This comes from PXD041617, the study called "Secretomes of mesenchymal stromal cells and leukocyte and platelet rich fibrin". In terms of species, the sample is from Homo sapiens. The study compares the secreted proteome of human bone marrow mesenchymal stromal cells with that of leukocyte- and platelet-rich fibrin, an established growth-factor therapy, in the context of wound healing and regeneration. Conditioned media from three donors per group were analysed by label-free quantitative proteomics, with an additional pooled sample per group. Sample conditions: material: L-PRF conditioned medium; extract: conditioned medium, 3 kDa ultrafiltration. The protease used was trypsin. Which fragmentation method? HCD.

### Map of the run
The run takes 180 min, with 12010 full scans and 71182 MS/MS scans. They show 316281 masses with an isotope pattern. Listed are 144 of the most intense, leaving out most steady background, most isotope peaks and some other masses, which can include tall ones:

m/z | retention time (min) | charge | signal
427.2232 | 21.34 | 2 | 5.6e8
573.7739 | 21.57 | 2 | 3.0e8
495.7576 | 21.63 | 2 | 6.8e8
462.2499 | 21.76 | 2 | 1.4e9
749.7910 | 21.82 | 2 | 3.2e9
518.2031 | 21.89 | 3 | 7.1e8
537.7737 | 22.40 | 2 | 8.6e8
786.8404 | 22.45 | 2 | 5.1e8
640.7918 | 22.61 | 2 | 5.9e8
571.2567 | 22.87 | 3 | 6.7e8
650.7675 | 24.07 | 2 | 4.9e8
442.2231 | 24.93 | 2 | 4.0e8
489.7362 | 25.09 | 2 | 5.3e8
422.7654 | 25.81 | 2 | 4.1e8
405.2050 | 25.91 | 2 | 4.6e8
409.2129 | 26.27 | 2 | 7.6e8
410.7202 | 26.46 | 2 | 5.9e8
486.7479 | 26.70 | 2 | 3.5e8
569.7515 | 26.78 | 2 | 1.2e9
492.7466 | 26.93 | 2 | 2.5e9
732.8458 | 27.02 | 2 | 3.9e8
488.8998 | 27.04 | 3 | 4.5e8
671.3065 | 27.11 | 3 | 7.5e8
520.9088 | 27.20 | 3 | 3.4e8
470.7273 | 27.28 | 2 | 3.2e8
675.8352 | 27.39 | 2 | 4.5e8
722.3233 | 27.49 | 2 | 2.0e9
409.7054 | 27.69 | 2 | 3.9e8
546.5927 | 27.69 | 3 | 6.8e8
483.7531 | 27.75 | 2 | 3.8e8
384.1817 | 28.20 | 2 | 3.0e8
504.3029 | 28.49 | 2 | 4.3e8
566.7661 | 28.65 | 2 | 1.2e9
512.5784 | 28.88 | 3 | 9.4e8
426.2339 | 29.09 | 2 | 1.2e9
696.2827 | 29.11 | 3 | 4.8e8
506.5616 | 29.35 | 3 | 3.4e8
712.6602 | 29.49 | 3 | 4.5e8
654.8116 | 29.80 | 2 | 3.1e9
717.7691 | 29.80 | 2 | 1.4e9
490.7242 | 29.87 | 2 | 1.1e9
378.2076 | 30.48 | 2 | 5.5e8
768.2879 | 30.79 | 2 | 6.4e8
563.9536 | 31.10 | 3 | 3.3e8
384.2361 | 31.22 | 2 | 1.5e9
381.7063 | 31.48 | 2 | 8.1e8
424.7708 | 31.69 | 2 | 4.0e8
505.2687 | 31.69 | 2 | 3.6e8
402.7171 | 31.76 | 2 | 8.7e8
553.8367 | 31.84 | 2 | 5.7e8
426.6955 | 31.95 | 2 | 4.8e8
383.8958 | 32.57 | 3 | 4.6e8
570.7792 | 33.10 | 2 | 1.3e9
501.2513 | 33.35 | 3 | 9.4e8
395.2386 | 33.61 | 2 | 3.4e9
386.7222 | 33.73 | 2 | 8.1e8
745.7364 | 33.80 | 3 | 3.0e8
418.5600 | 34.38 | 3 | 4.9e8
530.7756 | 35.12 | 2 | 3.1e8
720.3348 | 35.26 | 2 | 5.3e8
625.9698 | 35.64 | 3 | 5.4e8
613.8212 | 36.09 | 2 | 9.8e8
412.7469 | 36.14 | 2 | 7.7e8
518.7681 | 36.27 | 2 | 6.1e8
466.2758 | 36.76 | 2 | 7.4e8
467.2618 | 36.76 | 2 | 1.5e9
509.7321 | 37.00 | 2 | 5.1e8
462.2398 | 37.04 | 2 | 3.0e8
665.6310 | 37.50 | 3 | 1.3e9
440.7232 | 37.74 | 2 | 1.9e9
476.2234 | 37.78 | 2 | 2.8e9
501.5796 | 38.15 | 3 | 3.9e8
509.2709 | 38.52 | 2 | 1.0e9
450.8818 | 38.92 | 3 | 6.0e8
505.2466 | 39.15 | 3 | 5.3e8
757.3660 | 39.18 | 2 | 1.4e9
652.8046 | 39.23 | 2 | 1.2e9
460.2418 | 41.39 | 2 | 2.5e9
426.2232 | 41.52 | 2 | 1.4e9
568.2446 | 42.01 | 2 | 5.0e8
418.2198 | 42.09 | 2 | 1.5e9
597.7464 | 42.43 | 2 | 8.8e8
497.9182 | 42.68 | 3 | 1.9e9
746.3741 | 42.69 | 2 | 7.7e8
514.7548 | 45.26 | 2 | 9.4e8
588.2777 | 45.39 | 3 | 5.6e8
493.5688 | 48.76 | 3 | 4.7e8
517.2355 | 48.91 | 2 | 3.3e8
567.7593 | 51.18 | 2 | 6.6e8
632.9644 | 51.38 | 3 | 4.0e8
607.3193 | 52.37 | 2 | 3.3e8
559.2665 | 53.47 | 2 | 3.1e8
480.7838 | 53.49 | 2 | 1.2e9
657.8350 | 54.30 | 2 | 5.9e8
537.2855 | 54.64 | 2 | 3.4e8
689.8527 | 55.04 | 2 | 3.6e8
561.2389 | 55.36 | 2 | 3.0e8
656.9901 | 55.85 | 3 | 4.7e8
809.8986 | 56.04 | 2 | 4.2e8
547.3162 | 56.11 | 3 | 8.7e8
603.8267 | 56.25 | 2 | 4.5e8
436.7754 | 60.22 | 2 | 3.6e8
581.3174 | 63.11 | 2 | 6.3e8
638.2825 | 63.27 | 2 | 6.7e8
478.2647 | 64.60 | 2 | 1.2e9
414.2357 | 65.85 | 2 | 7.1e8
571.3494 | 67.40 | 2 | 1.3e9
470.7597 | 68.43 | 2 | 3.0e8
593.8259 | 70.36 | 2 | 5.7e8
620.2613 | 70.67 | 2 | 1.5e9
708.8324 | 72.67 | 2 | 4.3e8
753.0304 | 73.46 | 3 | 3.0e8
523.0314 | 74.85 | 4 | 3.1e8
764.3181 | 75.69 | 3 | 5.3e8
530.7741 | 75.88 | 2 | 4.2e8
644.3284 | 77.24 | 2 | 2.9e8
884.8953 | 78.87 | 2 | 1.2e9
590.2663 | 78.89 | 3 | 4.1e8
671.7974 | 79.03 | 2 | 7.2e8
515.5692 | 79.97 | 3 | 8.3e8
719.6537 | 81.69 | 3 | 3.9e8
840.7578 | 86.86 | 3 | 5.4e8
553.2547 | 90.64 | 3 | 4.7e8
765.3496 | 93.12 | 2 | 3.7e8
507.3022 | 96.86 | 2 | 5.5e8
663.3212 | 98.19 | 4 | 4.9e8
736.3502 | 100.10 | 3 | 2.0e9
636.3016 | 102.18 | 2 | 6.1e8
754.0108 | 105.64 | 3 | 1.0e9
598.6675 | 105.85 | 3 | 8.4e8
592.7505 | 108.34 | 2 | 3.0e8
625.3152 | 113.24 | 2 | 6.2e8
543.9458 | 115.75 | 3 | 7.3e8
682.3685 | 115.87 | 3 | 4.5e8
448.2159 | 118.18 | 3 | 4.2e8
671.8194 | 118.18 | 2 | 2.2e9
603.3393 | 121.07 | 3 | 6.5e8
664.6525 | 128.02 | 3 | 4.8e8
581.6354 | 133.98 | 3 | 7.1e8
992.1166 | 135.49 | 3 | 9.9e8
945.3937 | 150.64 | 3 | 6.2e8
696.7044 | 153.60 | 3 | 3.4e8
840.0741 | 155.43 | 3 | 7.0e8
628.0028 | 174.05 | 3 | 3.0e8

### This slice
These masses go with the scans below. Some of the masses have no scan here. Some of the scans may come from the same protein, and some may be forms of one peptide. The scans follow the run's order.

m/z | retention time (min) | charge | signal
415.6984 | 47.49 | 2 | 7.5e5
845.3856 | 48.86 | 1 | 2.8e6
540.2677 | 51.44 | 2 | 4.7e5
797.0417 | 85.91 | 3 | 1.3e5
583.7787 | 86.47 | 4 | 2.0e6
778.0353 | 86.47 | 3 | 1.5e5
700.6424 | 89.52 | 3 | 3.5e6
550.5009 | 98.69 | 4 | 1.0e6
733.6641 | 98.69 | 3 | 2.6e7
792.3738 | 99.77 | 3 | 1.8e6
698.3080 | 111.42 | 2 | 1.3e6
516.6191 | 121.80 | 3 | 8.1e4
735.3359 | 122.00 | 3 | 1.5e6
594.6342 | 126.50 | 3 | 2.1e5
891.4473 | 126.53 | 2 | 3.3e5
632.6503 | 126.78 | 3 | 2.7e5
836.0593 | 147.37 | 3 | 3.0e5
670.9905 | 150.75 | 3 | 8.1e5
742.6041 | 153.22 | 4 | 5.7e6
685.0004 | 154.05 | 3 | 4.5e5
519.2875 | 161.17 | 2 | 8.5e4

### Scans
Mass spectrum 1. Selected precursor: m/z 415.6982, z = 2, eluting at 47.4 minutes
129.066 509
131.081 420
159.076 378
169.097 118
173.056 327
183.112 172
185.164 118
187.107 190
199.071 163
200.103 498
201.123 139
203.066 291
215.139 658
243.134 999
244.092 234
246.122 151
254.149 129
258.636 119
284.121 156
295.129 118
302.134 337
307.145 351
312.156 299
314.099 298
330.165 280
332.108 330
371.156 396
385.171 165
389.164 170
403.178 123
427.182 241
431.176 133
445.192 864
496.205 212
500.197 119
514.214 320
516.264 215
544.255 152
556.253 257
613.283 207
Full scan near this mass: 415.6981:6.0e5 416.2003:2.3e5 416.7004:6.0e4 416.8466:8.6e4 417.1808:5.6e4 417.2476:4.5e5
Proposed sequence: no confident match

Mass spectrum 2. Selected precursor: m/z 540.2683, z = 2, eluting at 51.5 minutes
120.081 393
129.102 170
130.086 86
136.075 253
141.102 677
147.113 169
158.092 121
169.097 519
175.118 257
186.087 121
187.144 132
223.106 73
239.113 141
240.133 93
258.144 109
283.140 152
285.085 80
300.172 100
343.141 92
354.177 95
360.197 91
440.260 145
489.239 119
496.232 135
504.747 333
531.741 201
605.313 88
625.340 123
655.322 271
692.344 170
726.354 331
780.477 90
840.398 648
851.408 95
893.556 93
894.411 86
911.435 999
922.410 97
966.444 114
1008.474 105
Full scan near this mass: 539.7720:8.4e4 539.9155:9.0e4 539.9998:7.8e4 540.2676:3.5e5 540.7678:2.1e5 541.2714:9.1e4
Proposed sequence: APANADFAFR, 0.99
From: Kallistatin (SERPINA4, P29622)
Annotated peaks:
m/z 911.435: y8
m/z 141.102: a2
m/z 840.398: y7
m/z 169.097: b2
m/z 120.081: Imm-F
m/z 504.747: y9++
m/z 726.354: y6
m/z 655.322: y5
m/z 175.118: y1
m/z 283.140: internal PAN
m/z 496.232: y9-NH3++
m/z 186.087: internal AN
m/z 158.092: y1-NH3
m/z 354.177: b4
m/z 240.133: b3
m/z 894.411: y8-NH3

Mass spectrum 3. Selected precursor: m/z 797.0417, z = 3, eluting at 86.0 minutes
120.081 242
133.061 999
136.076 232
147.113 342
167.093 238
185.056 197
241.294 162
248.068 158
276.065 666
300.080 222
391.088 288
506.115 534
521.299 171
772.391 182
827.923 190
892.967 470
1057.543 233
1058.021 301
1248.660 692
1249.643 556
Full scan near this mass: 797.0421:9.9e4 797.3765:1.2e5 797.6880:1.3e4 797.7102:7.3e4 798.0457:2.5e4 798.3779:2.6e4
Proposed sequence: DC(cam)DDVLQTH(cam)PSGTQSGIFNIK, 0.40
From: Fibrinogen alpha chain (FGA, P02671), if the peptide is right
Annotated peaks:
m/z 1248.660: y12
m/z 276.065: b2
m/z 506.115: b4
m/z 892.967: y16++
m/z 147.113: y1
m/z 391.088: b3
m/z 120.081: Imm-F
m/z 1057.543: y19++
m/z 827.923: y15-NH3++
m/z 772.391: y14++
m/z 521.299: y4
m/z 248.068: a2

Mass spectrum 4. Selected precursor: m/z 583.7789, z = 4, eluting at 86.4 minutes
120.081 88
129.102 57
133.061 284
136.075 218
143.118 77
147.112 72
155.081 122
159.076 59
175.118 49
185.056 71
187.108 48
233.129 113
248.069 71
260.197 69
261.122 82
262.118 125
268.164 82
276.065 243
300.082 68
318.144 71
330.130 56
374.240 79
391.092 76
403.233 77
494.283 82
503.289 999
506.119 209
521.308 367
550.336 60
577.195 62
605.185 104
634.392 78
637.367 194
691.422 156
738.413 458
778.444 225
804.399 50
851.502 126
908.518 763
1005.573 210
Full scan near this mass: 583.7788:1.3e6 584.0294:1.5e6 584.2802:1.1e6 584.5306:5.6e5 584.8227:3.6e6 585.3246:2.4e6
Proposed sequence: DC(cam)DDVLQTHPSGTQSGIFNIK, 0.99
From: Fibrinogen alpha chain (FGA, P02671)
Annotated peaks:
m/z 521.308: y4
m/z 276.065: b2
m/z 778.444: y7
m/z 506.119: b4
m/z 605.185: b5
m/z 120.081: Imm-F
m/z 374.240: y3
m/z 634.392: y5
m/z 391.092: b3
m/z 147.112: y1
m/z 248.069: a2
m/z 260.197: y2
m/z 577.195: a5
m/z 129.102: y1-H2O
m/z 330.130: internal DDV

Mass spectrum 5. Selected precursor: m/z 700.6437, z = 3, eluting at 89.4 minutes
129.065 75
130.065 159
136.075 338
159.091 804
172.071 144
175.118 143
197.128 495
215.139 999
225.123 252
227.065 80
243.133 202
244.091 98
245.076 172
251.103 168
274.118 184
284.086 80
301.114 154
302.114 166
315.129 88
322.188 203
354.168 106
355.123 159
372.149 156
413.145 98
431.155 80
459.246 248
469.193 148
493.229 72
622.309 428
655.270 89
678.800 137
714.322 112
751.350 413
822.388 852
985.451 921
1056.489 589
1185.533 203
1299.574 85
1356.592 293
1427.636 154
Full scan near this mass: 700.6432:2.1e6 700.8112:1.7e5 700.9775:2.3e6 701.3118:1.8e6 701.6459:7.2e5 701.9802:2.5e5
Proposed sequence: ELEDWAGNEAYAEYHFR, 0.99
From: Fibrinogen alpha chain (FGA, P02671)
Annotated peaks:
m/z 215.139: a2
m/z 985.451: y7
m/z 822.388: y6
m/z 159.091: Imm-W
m/z 1056.489: y8
m/z 622.309: y4
m/z 751.350: y5
m/z 136.075: Imm-Y
m/z 1356.592: y11
m/z 225.123: b2-H2O
m/z 459.246: y3
m/z 322.188: y2
m/z 1185.533: y9
m/z 243.133: b2
m/z 274.118: internal DW-CO
m/z 245.076: internal ED
m/z 302.114: internal DW
m/z 372.149: internal AGNE
m/z 301.114: internal GNE
m/z 1427.636: y12
m/z 469.193: b4-H2O
m/z 172.071: internal GN
m/z 175.118: y1
m/z 678.800: y11++
m/z 714.322: y12++
m/z 354.168: b3-H2O
m/z 244.091: internal NE
m/z 413.145: internal EDW-H2O
m/z 655.270: b5-H2O
m/z 315.129: internal NEA
m/z 1299.574: y10
m/z 431.155: internal EDW
m/z 227.065: internal ED-H2O
m/z 129.065: internal AG
m/z 493.229: y7++

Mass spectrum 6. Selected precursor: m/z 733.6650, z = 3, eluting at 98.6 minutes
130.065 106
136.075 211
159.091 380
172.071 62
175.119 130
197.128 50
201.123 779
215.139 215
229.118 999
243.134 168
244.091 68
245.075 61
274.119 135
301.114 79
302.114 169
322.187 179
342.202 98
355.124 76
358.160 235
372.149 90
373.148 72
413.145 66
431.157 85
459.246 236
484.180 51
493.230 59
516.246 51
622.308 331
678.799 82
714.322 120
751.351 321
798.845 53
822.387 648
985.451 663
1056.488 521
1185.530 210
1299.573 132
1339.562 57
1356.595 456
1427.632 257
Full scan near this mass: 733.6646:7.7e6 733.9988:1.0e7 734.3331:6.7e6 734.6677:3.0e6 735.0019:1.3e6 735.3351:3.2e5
Against scan 5, the neutral mass is about 99.06 Da heavier. Shared peaks include scan 5's y7++, y8, y9, y10, y11, y11++, y12 and y12++. Moved by the same mass: scan 5's b2 to 342.202 (b3 here).
Proposed sequence: VELEDWAGNEAYAEYHFR, 0.99
From: Fibrinogen alpha chain (FGA, P02671)
Annotated peaks:
m/z 229.118: b2
m/z 201.123: a2
m/z 985.451: y7
m/z 822.387: y6
m/z 1056.488: y8
m/z 1356.595: y11
m/z 159.091: Imm-W
m/z 622.308: y4
m/z 751.351: y5
m/z 1427.632: y12
m/z 459.246: y3
m/z 358.160: internal LED
m/z 215.139: internal EL-CO
m/z 136.075: Imm-Y
m/z 1185.530: y9
m/z 322.187: y2
m/z 302.114: internal DW
m/z 243.134: internal EL
m/z 274.119: internal DW-CO
m/z 1299.573: y10
m/z 175.119: y1
m/z 714.322: y12++
m/z 342.202: b3
m/z 372.149: internal AGNE
m/z 431.157: internal EDW
m/z 678.799: y11++
m/z 301.114: internal GNE
m/z 373.148: internal DWA
m/z 244.091: internal NE
m/z 413.145: internal EDW-H2O
m/z 172.071: internal GN
m/z 245.075: internal ED
m/z 493.230: y7++
m/z 1339.562: y11-NH3
m/z 798.845: y13-NH3++

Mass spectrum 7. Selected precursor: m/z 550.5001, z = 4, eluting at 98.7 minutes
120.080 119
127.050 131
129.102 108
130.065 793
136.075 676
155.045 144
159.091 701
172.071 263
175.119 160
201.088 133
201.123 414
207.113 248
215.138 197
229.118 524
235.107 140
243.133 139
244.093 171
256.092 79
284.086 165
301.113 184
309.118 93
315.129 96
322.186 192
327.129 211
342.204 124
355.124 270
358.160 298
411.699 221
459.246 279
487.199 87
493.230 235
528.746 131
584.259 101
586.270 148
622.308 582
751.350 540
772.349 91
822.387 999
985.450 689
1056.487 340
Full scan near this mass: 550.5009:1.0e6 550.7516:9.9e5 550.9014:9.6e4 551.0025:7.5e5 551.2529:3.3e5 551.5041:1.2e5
Same neutral mass as scan 6, at another charge and at about the same time. Shared peaks include that scan's y2, y3, y4, y5, y6, y7, y7++ and y8.
Proposed sequence: VELEDWAGNEAYAEYHFR, 0.99
From: Fibrinogen alpha chain (FGA, P02671)
Annotated peaks:
m/z 822.387: y6
m/z 159.091: Imm-W
m/z 985.450: y7
m/z 136.075: Imm-Y
m/z 622.308: y4
m/z 751.350: y5
m/z 229.118: b2
m/z 201.123: a2
m/z 1056.487: y8
m/z 358.160: internal LED
m/z 459.246: y3
m/z 172.071: internal GN
m/z 207.113: internal AY-CO
m/z 493.230: y7++
m/z 411.699: y6++
m/z 215.138: internal EL-CO
m/z 322.186: y2
m/z 301.113: internal GNE
m/z 244.093: internal NE
m/z 175.119: y1
m/z 586.270: b5
m/z 235.107: internal AY
m/z 243.133: internal EL
m/z 201.088: internal EA
m/z 528.746: y8++
m/z 342.204: b3
m/z 120.080: Imm-F
m/z 584.259: y9-H2O++
m/z 315.129: internal NEA
m/z 772.349: b6
m/z 487.199: internal ELED

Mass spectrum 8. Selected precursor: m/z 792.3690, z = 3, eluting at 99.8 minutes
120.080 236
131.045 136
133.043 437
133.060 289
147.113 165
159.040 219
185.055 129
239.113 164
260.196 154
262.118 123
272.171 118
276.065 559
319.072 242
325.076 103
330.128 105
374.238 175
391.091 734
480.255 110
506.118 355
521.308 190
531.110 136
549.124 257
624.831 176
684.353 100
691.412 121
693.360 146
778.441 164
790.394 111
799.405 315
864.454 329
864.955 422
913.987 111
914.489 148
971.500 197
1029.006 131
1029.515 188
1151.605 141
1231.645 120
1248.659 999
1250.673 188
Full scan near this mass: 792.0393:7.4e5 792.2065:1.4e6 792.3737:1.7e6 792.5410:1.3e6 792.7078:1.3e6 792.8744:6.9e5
Relative to scan 4, the neutral mass is about 43.00 Da heavier. Recurring here: scan 4's y1, y2, y3, y4 and y7. Shifted by that mass: that scan's b2 to 319.072, b4 to 549.124.
Proposed sequence: (carb)-DC(cam)DDVLQTHPSGTQSGIFNIK, 0.70
From: Fibrinogen alpha chain (FGA, P02671), if the peptide is right
Annotated peaks:
m/z 1248.659: y12
m/z 391.091: internal C(cam)DD
m/z 276.065: internal C(cam)D
m/z 133.043: Imm-C(cam)
m/z 864.955: y16++ isotope
m/z 864.454: y16++
m/z 799.405: y15-NH3++
m/z 549.124: b4
m/z 319.072: b2
m/z 120.080: Imm-F
m/z 159.040: b1
m/z 971.500: y18++
m/z 521.308: y4
m/z 1029.515: y19++ isotope
m/z 624.831: y12++
m/z 374.238: y3
m/z 147.113: y1
m/z 239.113: internal TH
m/z 778.441: y7
m/z 260.196: y2
m/z 914.489: y17++ isotope
m/z 693.360: y13++
m/z 1151.605: y11
m/z 131.045: a1
m/z 531.110: b4-H2O
m/z 1029.006: y19++
m/z 262.118: internal FN
m/z 691.412: y6
m/z 1231.645: y12-NH3
m/z 913.987: y17++
m/z 480.255: internal LQTH
m/z 330.128: internal DDV
m/z 684.353: y13-H2O++

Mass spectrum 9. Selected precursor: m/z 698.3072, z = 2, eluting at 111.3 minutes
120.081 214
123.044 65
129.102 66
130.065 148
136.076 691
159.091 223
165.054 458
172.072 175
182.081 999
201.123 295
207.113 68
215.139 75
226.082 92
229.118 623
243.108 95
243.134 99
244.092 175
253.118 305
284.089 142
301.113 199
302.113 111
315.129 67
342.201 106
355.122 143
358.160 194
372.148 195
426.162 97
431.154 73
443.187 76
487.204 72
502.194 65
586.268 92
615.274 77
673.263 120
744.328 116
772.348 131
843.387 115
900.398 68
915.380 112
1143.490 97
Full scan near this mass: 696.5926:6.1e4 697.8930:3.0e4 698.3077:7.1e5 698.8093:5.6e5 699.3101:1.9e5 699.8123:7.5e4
Relative to scan 7, this peptide measures about 803.37 Da lighter. Shared peaks include scan 7's b2, b3, b5 and b6. Moved by the same mass: scan 7's y7 to 182.081 (y1 here), y8 to 253.118 (y2 here).
Proposed sequence: VELEDWAGNEAY, 0.99
From: Fibrinogen alpha chain (FGA, P02671)
Annotated peaks:
m/z 182.081: y1
m/z 136.076: Imm-Y
m/z 229.118: b2
m/z 253.118: y2
m/z 201.123: a2
m/z 159.091: Imm-W
m/z 301.113: internal GNE
m/z 372.148: internal AGNE
m/z 358.160: internal LED
m/z 172.072: internal GN
m/z 244.092: internal NE
m/z 772.348: b6
m/z 843.387: b7
m/z 302.113: internal DW
m/z 342.201: b3
m/z 243.134: internal EL
m/z 1143.490: b10
m/z 243.108: internal AGN
m/z 226.082: internal NE-H2O
m/z 586.268: b5
m/z 215.139: internal EL-CO
m/z 431.154: internal EDW
m/z 487.204: internal ELED
m/z 900.398: b8
m/z 315.129: internal NEA
m/z 502.194: internal EDWA

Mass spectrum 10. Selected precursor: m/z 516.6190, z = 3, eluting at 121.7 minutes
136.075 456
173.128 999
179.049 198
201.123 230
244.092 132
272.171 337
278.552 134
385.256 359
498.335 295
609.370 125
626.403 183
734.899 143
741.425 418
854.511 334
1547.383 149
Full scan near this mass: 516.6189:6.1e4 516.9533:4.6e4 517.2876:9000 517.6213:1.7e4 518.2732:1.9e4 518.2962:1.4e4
Proposed sequence: SISGSYVLDQILPR, 0.99
From: Kallistatin (SERPINA4, P29622)
Annotated peaks:
m/z 173.128: a2
m/z 136.075: Imm-Y
m/z 741.425: y6
m/z 385.256: y3
m/z 272.171: y2
m/z 854.511: y7
m/z 498.335: y4
m/z 201.123: b2
m/z 626.403: y5
m/z 244.092: internal DQ
m/z 609.370: y5-NH3

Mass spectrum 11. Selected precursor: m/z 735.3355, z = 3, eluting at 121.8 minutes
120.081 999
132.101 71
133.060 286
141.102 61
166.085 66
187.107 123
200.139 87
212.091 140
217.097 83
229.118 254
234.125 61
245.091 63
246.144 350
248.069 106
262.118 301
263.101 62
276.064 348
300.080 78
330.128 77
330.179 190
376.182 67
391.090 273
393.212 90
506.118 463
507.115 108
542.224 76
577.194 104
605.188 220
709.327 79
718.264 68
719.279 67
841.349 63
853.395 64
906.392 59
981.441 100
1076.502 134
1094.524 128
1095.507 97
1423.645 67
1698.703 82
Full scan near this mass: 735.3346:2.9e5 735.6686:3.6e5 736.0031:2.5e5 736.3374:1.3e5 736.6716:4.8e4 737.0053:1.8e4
Compared with scan 4, the neutral mass is about 128.10 Da lighter. The peaks in common include that scan's b2, b3, b4 and b5. Moved by the same mass: scan 4's y2 to 132.101 (y1 here), y3 to 246.144 (y2 here), y4 to 393.212 (y3 here).
Proposed sequence: DC(cam)DDVLQTHPSGTQSGIFNI, 0.90
From: Fibrinogen alpha chain (FGA, P02671)
Annotated peaks:
m/z 120.081: Imm-F
m/z 506.118: b4
m/z 246.144: y2
m/z 276.064: b2
m/z 262.118: internal FN
m/z 391.090: b3
m/z 229.118: y2-NH3
m/z 605.188: b5
m/z 248.069: a2
m/z 577.194: a5
m/z 393.212: y3
m/z 1698.703: b16
m/z 330.128: internal DDV
m/z 132.101: y1
m/z 718.264: b6
m/z 376.182: y3-NH3
m/z 841.349: b16-NH3++
m/z 234.125: internal FN-CO
m/z 906.392: b17++

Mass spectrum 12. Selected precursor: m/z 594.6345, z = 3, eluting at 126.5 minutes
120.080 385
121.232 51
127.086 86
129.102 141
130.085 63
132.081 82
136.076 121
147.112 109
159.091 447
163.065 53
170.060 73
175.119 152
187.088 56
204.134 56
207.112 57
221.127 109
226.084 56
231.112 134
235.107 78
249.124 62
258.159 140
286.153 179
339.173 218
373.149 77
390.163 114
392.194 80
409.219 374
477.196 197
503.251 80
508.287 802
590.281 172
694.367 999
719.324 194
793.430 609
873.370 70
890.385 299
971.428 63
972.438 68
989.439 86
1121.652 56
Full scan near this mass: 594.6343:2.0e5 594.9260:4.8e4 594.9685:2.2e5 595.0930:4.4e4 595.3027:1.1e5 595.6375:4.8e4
Proposed sequence: SPYEIENGVVWVSFR, 0.99
From: Fibrinogen alpha chain (FGA, P02671)
Annotated peaks:
m/z 694.367: y5
m/z 508.287: y4
m/z 793.430: y6
m/z 159.091: Imm-W
m/z 120.080: Imm-F
m/z 409.219: y3
m/z 890.385: b8
m/z 339.173: y5-NH3++
m/z 477.196: b4
m/z 719.324: b6
m/z 286.153: internal VW
m/z 590.281: b5
m/z 175.119: y1
m/z 258.159: internal VW-CO
m/z 136.076: Imm-Y
m/z 390.163: internal PYE
m/z 503.251: internal PYEI
m/z 392.194: y3-NH3
m/z 235.107: internal SF
m/z 873.370: b8-NH3
m/z 972.438: b9-NH3
m/z 207.112: internal SF-CO

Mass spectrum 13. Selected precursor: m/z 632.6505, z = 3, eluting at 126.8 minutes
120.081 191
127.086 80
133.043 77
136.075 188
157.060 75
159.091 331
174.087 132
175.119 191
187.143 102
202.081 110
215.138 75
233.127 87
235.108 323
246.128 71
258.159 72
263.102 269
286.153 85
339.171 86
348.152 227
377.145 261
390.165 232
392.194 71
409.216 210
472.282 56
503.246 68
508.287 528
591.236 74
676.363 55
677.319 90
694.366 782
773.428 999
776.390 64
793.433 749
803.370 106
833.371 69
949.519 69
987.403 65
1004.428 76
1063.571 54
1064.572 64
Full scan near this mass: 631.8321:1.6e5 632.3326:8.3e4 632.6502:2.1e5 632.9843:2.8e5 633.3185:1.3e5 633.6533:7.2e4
Relative to scan 12, this peptide measures about 114.05 Da heavier. Recurring here: that scan's y1, y3, y4, y5 and y6. Shifted by that mass: scan 12's b4 to 591.236 (b5 here), b6 to 833.371 (b7 here), b8 to 1004.428 (b9 here).
Proposed sequence: NSPYEIENGVVWVSFR, 0.99
From: Fibrinogen alpha chain (FGA, P02671)
Annotated peaks:
m/z 694.366: y5
m/z 793.433: y6
m/z 508.287: y4
m/z 159.091: Imm-W
m/z 235.108: internal SF
m/z 390.165: internal PYE
m/z 348.152: internal SPY
m/z 409.216: y3
m/z 120.081: Imm-F
m/z 175.119: y1
m/z 136.075: Imm-Y
m/z 174.087: a2
m/z 202.081: b2
m/z 339.171: y5-NH3++
m/z 286.153: internal VW
m/z 1004.428: b9
m/z 591.236: b5
m/z 258.159: internal VW-CO
m/z 392.194: y3-NH3
m/z 949.519: y8
m/z 833.371: b7
m/z 503.246: internal PYEI
m/z 987.403: b9-NH3
m/z 1064.572: y9 isotope
m/z 676.363: y5-H2O
m/z 1063.571: y9

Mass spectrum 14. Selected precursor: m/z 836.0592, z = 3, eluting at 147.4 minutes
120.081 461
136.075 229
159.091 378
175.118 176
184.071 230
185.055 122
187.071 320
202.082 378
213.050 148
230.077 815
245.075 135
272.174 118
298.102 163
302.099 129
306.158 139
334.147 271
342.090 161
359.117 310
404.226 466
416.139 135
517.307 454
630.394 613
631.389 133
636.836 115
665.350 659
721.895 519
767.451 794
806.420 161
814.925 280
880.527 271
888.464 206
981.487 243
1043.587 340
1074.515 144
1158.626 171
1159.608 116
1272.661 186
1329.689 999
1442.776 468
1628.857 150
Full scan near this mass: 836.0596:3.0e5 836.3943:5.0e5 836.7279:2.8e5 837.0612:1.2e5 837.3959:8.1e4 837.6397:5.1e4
Proposed sequence: NDEGEGEFWLGNDYLHLLTQR, 0.99
From: Fibrinogen alpha chain (FGA, P02671)
Annotated peaks:
m/z 1329.689: y11
m/z 230.077: b2
m/z 767.451: y6
m/z 665.350: y11++
m/z 630.394: y5
m/z 721.895: y12++
m/z 1442.776: y12
m/z 404.226: y3
m/z 120.081: Imm-F
m/z 517.307: y4
m/z 202.082: a2
m/z 159.091: Imm-W
m/z 1043.587: y8
m/z 187.071: internal EG
m/z 359.117: b3
m/z 814.925: y13++
m/z 880.527: y7
m/z 981.487: y16++
m/z 136.075: Imm-Y
m/z 888.464: y14++
m/z 1272.661: y10
m/z 175.118: y1
m/z 1158.626: y9
m/z 806.420: y13-NH3++
m/z 342.090: b3-NH3
m/z 1628.857: y13
m/z 213.050: b2-NH3
m/z 1074.515: y18++
m/z 245.075: internal DE
m/z 416.139: b4
m/z 302.099: internal DEG
m/z 636.836: y10++

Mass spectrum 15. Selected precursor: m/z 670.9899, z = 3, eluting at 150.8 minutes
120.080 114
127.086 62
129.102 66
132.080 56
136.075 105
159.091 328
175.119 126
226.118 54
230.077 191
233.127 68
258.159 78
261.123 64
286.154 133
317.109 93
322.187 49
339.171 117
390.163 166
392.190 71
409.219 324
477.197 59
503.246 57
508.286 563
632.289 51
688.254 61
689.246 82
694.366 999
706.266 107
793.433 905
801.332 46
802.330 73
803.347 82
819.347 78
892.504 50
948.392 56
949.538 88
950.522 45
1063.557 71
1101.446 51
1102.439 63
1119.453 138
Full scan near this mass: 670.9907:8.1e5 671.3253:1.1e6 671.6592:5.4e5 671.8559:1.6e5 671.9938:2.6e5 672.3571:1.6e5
Relative to scan 13, the neutral mass is about 115.02 Da heavier. The peaks in common include that scan's y1, y3, y4, y5, y6 and y9. Moved by the same mass: that scan's b5 to 706.266 (b6 here), b7 to 948.392 (b8 here), b9 to 1119.453 (b10 here).
Proposed sequence: N(deam)NSPYEIENGVVWVSFR, 0.55; alternatively NN(deam)SPYEIENGVVWVSFR, 0.40
From: Fibrinogen alpha chain (FGA, P02671)
Annotated peaks, taking the likeliest candidate:
m/z 694.366: y5
m/z 793.433: y6
m/z 508.286: y4
m/z 159.091: Imm-W
m/z 409.219: y3
m/z 230.077: b2
m/z 390.163: internal PYE
m/z 1119.453: b10
m/z 286.154: internal VW
m/z 175.119: y1
m/z 339.171: y5-NH3++
m/z 120.080: Imm-F
m/z 706.266: b6
m/z 136.075: Imm-Y
m/z 317.109: b3
m/z 689.246: b6-NH3
m/z 819.347: b7
m/z 258.159: internal VW-CO
m/z 802.330: b7-NH3
m/z 1063.557: y9
m/z 392.190: y3-NH3
m/z 233.127: internal PY-CO
m/z 261.123: internal PY
m/z 1102.439: b10-NH3
m/z 688.254: b6-H2O
m/z 477.197: internal SPYE
m/z 503.246: internal PYEI
m/z 948.392: b8
m/z 1101.446: b10-H2O
m/z 632.289: internal PYEIE
m/z 892.504: y7
m/z 322.187: y2
m/z 801.332: b7-H2O

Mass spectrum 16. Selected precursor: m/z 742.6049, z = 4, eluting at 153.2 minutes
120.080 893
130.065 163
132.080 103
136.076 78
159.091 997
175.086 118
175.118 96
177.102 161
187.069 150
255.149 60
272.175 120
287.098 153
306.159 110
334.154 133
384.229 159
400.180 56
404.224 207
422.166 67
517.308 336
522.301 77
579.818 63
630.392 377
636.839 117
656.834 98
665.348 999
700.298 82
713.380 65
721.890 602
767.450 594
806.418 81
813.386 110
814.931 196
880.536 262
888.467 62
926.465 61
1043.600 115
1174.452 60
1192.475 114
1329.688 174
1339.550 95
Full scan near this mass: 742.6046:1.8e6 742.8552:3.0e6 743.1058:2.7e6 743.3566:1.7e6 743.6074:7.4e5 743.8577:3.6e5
Against scan 14, this peptide measures about 461.23 Da heavier. Recurring here: scan 14's y7, y8, y10++, y11, y11++, y12++, y13++ and y14++.
Proposed sequence: GFGSLNDEGEGEFWLGNDYLHLLTQR, 0.99
From: Fibrinogen alpha chain (FGA, P02671)
Annotated peaks:
m/z 665.348: y11++
m/z 159.091: Imm-W
m/z 120.080: Imm-F
m/z 721.890: y12++
m/z 767.450: y6
m/z 630.392: y5
m/z 517.308: y4
m/z 880.536: y7
m/z 404.224: y3
m/z 814.931: y13++
m/z 1329.688: y11
m/z 177.102: a2
m/z 384.229: y6++
m/z 287.098: internal GND
m/z 187.069: internal EG
m/z 334.154: internal FW
m/z 636.839: y10++
m/z 1043.600: y8
m/z 1192.475: b12
m/z 306.159: internal FW-CO
m/z 656.834: y11-NH3++
m/z 175.118: y1
m/z 1339.550: b13
m/z 806.418: y13-NH3++
m/z 136.076: Imm-Y
m/z 522.301: y8++
m/z 713.380: y12-NH3++
m/z 579.818: y9++
m/z 888.467: y14++
m/z 1174.452: b12-H2O
m/z 400.180: internal LGND

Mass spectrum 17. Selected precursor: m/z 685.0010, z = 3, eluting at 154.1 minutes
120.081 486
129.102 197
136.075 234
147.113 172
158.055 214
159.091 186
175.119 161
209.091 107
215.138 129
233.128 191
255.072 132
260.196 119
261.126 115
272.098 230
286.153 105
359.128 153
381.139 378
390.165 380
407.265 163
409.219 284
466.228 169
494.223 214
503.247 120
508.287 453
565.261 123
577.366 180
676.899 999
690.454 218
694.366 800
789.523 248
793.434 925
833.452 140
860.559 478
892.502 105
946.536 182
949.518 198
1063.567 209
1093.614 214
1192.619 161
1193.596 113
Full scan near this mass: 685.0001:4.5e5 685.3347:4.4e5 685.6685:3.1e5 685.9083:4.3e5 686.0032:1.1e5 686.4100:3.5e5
Compared with scan 13, the neutral mass is about 157.05 Da heavier. Shared peaks include that scan's y1, y3, y4, y5, y6, y8 and y9. Moved by the same mass: that scan's b2 to 359.128 (b3 here).
Proposed sequence: (carb)-NNSPYEIENGVVWVSFR, 0.85
From: Fibrinogen alpha chain (FGA, P02671)
Annotated peaks:
m/z 793.434: y6
m/z 694.366: y5
m/z 120.081: Imm-F
m/z 508.287: y4
m/z 390.165: internal PYE
m/z 409.219: y3
m/z 136.075: Imm-Y
m/z 272.098: b2
m/z 158.055: b1
m/z 1063.567: y9
m/z 949.518: y8
m/z 159.091: Imm-W
m/z 175.119: y1
m/z 1192.619: y10
m/z 359.128: b3
m/z 255.072: b2-NH3
m/z 503.247: internal PYEI
m/z 286.153: internal VW
m/z 892.502: y7

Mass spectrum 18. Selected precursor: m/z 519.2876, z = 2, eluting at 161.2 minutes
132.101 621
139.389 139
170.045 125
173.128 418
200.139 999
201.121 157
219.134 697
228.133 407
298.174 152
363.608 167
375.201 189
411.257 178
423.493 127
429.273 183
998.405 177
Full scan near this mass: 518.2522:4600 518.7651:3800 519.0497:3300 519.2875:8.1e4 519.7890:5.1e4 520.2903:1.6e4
Proposed sequence: NIFFSPLSI, 0.98
From: Kallistatin (SERPINA4, P29622) (or a close relative)
Annotated peaks:
m/z 200.139: a2
m/z 219.134: y2
m/z 132.101: y1
m/z 228.133: b2
m/z 375.201: b3
m/z 429.273: y4
m/z 411.257: y4-H2O
m/z 201.121: y2-H2O
m/z 298.174: internal SPL

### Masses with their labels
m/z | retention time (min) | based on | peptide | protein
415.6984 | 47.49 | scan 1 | unknown | -
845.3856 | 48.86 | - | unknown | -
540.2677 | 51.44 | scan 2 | APANADFAFR | SERPINA4
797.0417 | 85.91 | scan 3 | DC(cam)DDVLQTH(cam)PSGTQSGIFNIK (only a guess) | FGA, if the peptide is right
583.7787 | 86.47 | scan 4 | DC(cam)DDVLQTHPSGTQSGIFNIK | FGA
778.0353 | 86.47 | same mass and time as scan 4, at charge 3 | DC(cam)DDVLQTHPSGTQSGIFNIK | FGA
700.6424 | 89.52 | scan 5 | ELEDWAGNEAYAEYHFR | FGA
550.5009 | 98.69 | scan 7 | VELEDWAGNEAYAEYHFR | FGA
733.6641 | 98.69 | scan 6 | VELEDWAGNEAYAEYHFR | FGA
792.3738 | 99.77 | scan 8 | (carb)-DC(cam)DDVLQTHPSGTQSGIFNIK (uncertain) | FGA, if the peptide is right
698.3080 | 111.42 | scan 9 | VELEDWAGNEAY | FGA
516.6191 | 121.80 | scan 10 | SISGSYVLDQILPR | SERPINA4
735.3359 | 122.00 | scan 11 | DC(cam)DDVLQTHPSGTQSGIFNI | FGA
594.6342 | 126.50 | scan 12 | SPYEIENGVVWVSFR | FGA
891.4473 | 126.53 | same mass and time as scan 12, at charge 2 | SPYEIENGVVWVSFR | FGA
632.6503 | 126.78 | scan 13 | NSPYEIENGVVWVSFR | FGA
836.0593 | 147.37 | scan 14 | NDEGEGEFWLGNDYLHLLTQR | FGA
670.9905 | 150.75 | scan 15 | N(deam)NSPYEIENGVVWVSFR (site uncertain) | FGA
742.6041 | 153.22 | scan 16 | GFGSLNDEGEGEFWLGNDYLHLLTQR | FGA
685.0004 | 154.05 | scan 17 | (carb)-NNSPYEIENGVVWVSFR | FGA
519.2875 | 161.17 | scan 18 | NIFFSPLSI | SERPINA4 (or a close relative)

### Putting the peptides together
- Scans 2, 10 and 18: 3 peptides of Kallistatin (SERPINA4, P29622). These scans cover residues 52-61, 74-82 and 322-335 of its 427 residues. 1 of the peptides could also come from a close relative.
- Scans 4, 5, 6, 7, 9, 11, 12, 13, 14, 15, 16 and 17: 10 peptides of Fibrinogen alpha chain (FGA, P02671). These scans cover residues 631-651, 695-720, 726-743 and 831-847 of its 866 residues. Scans 3 and 8 may belong here too.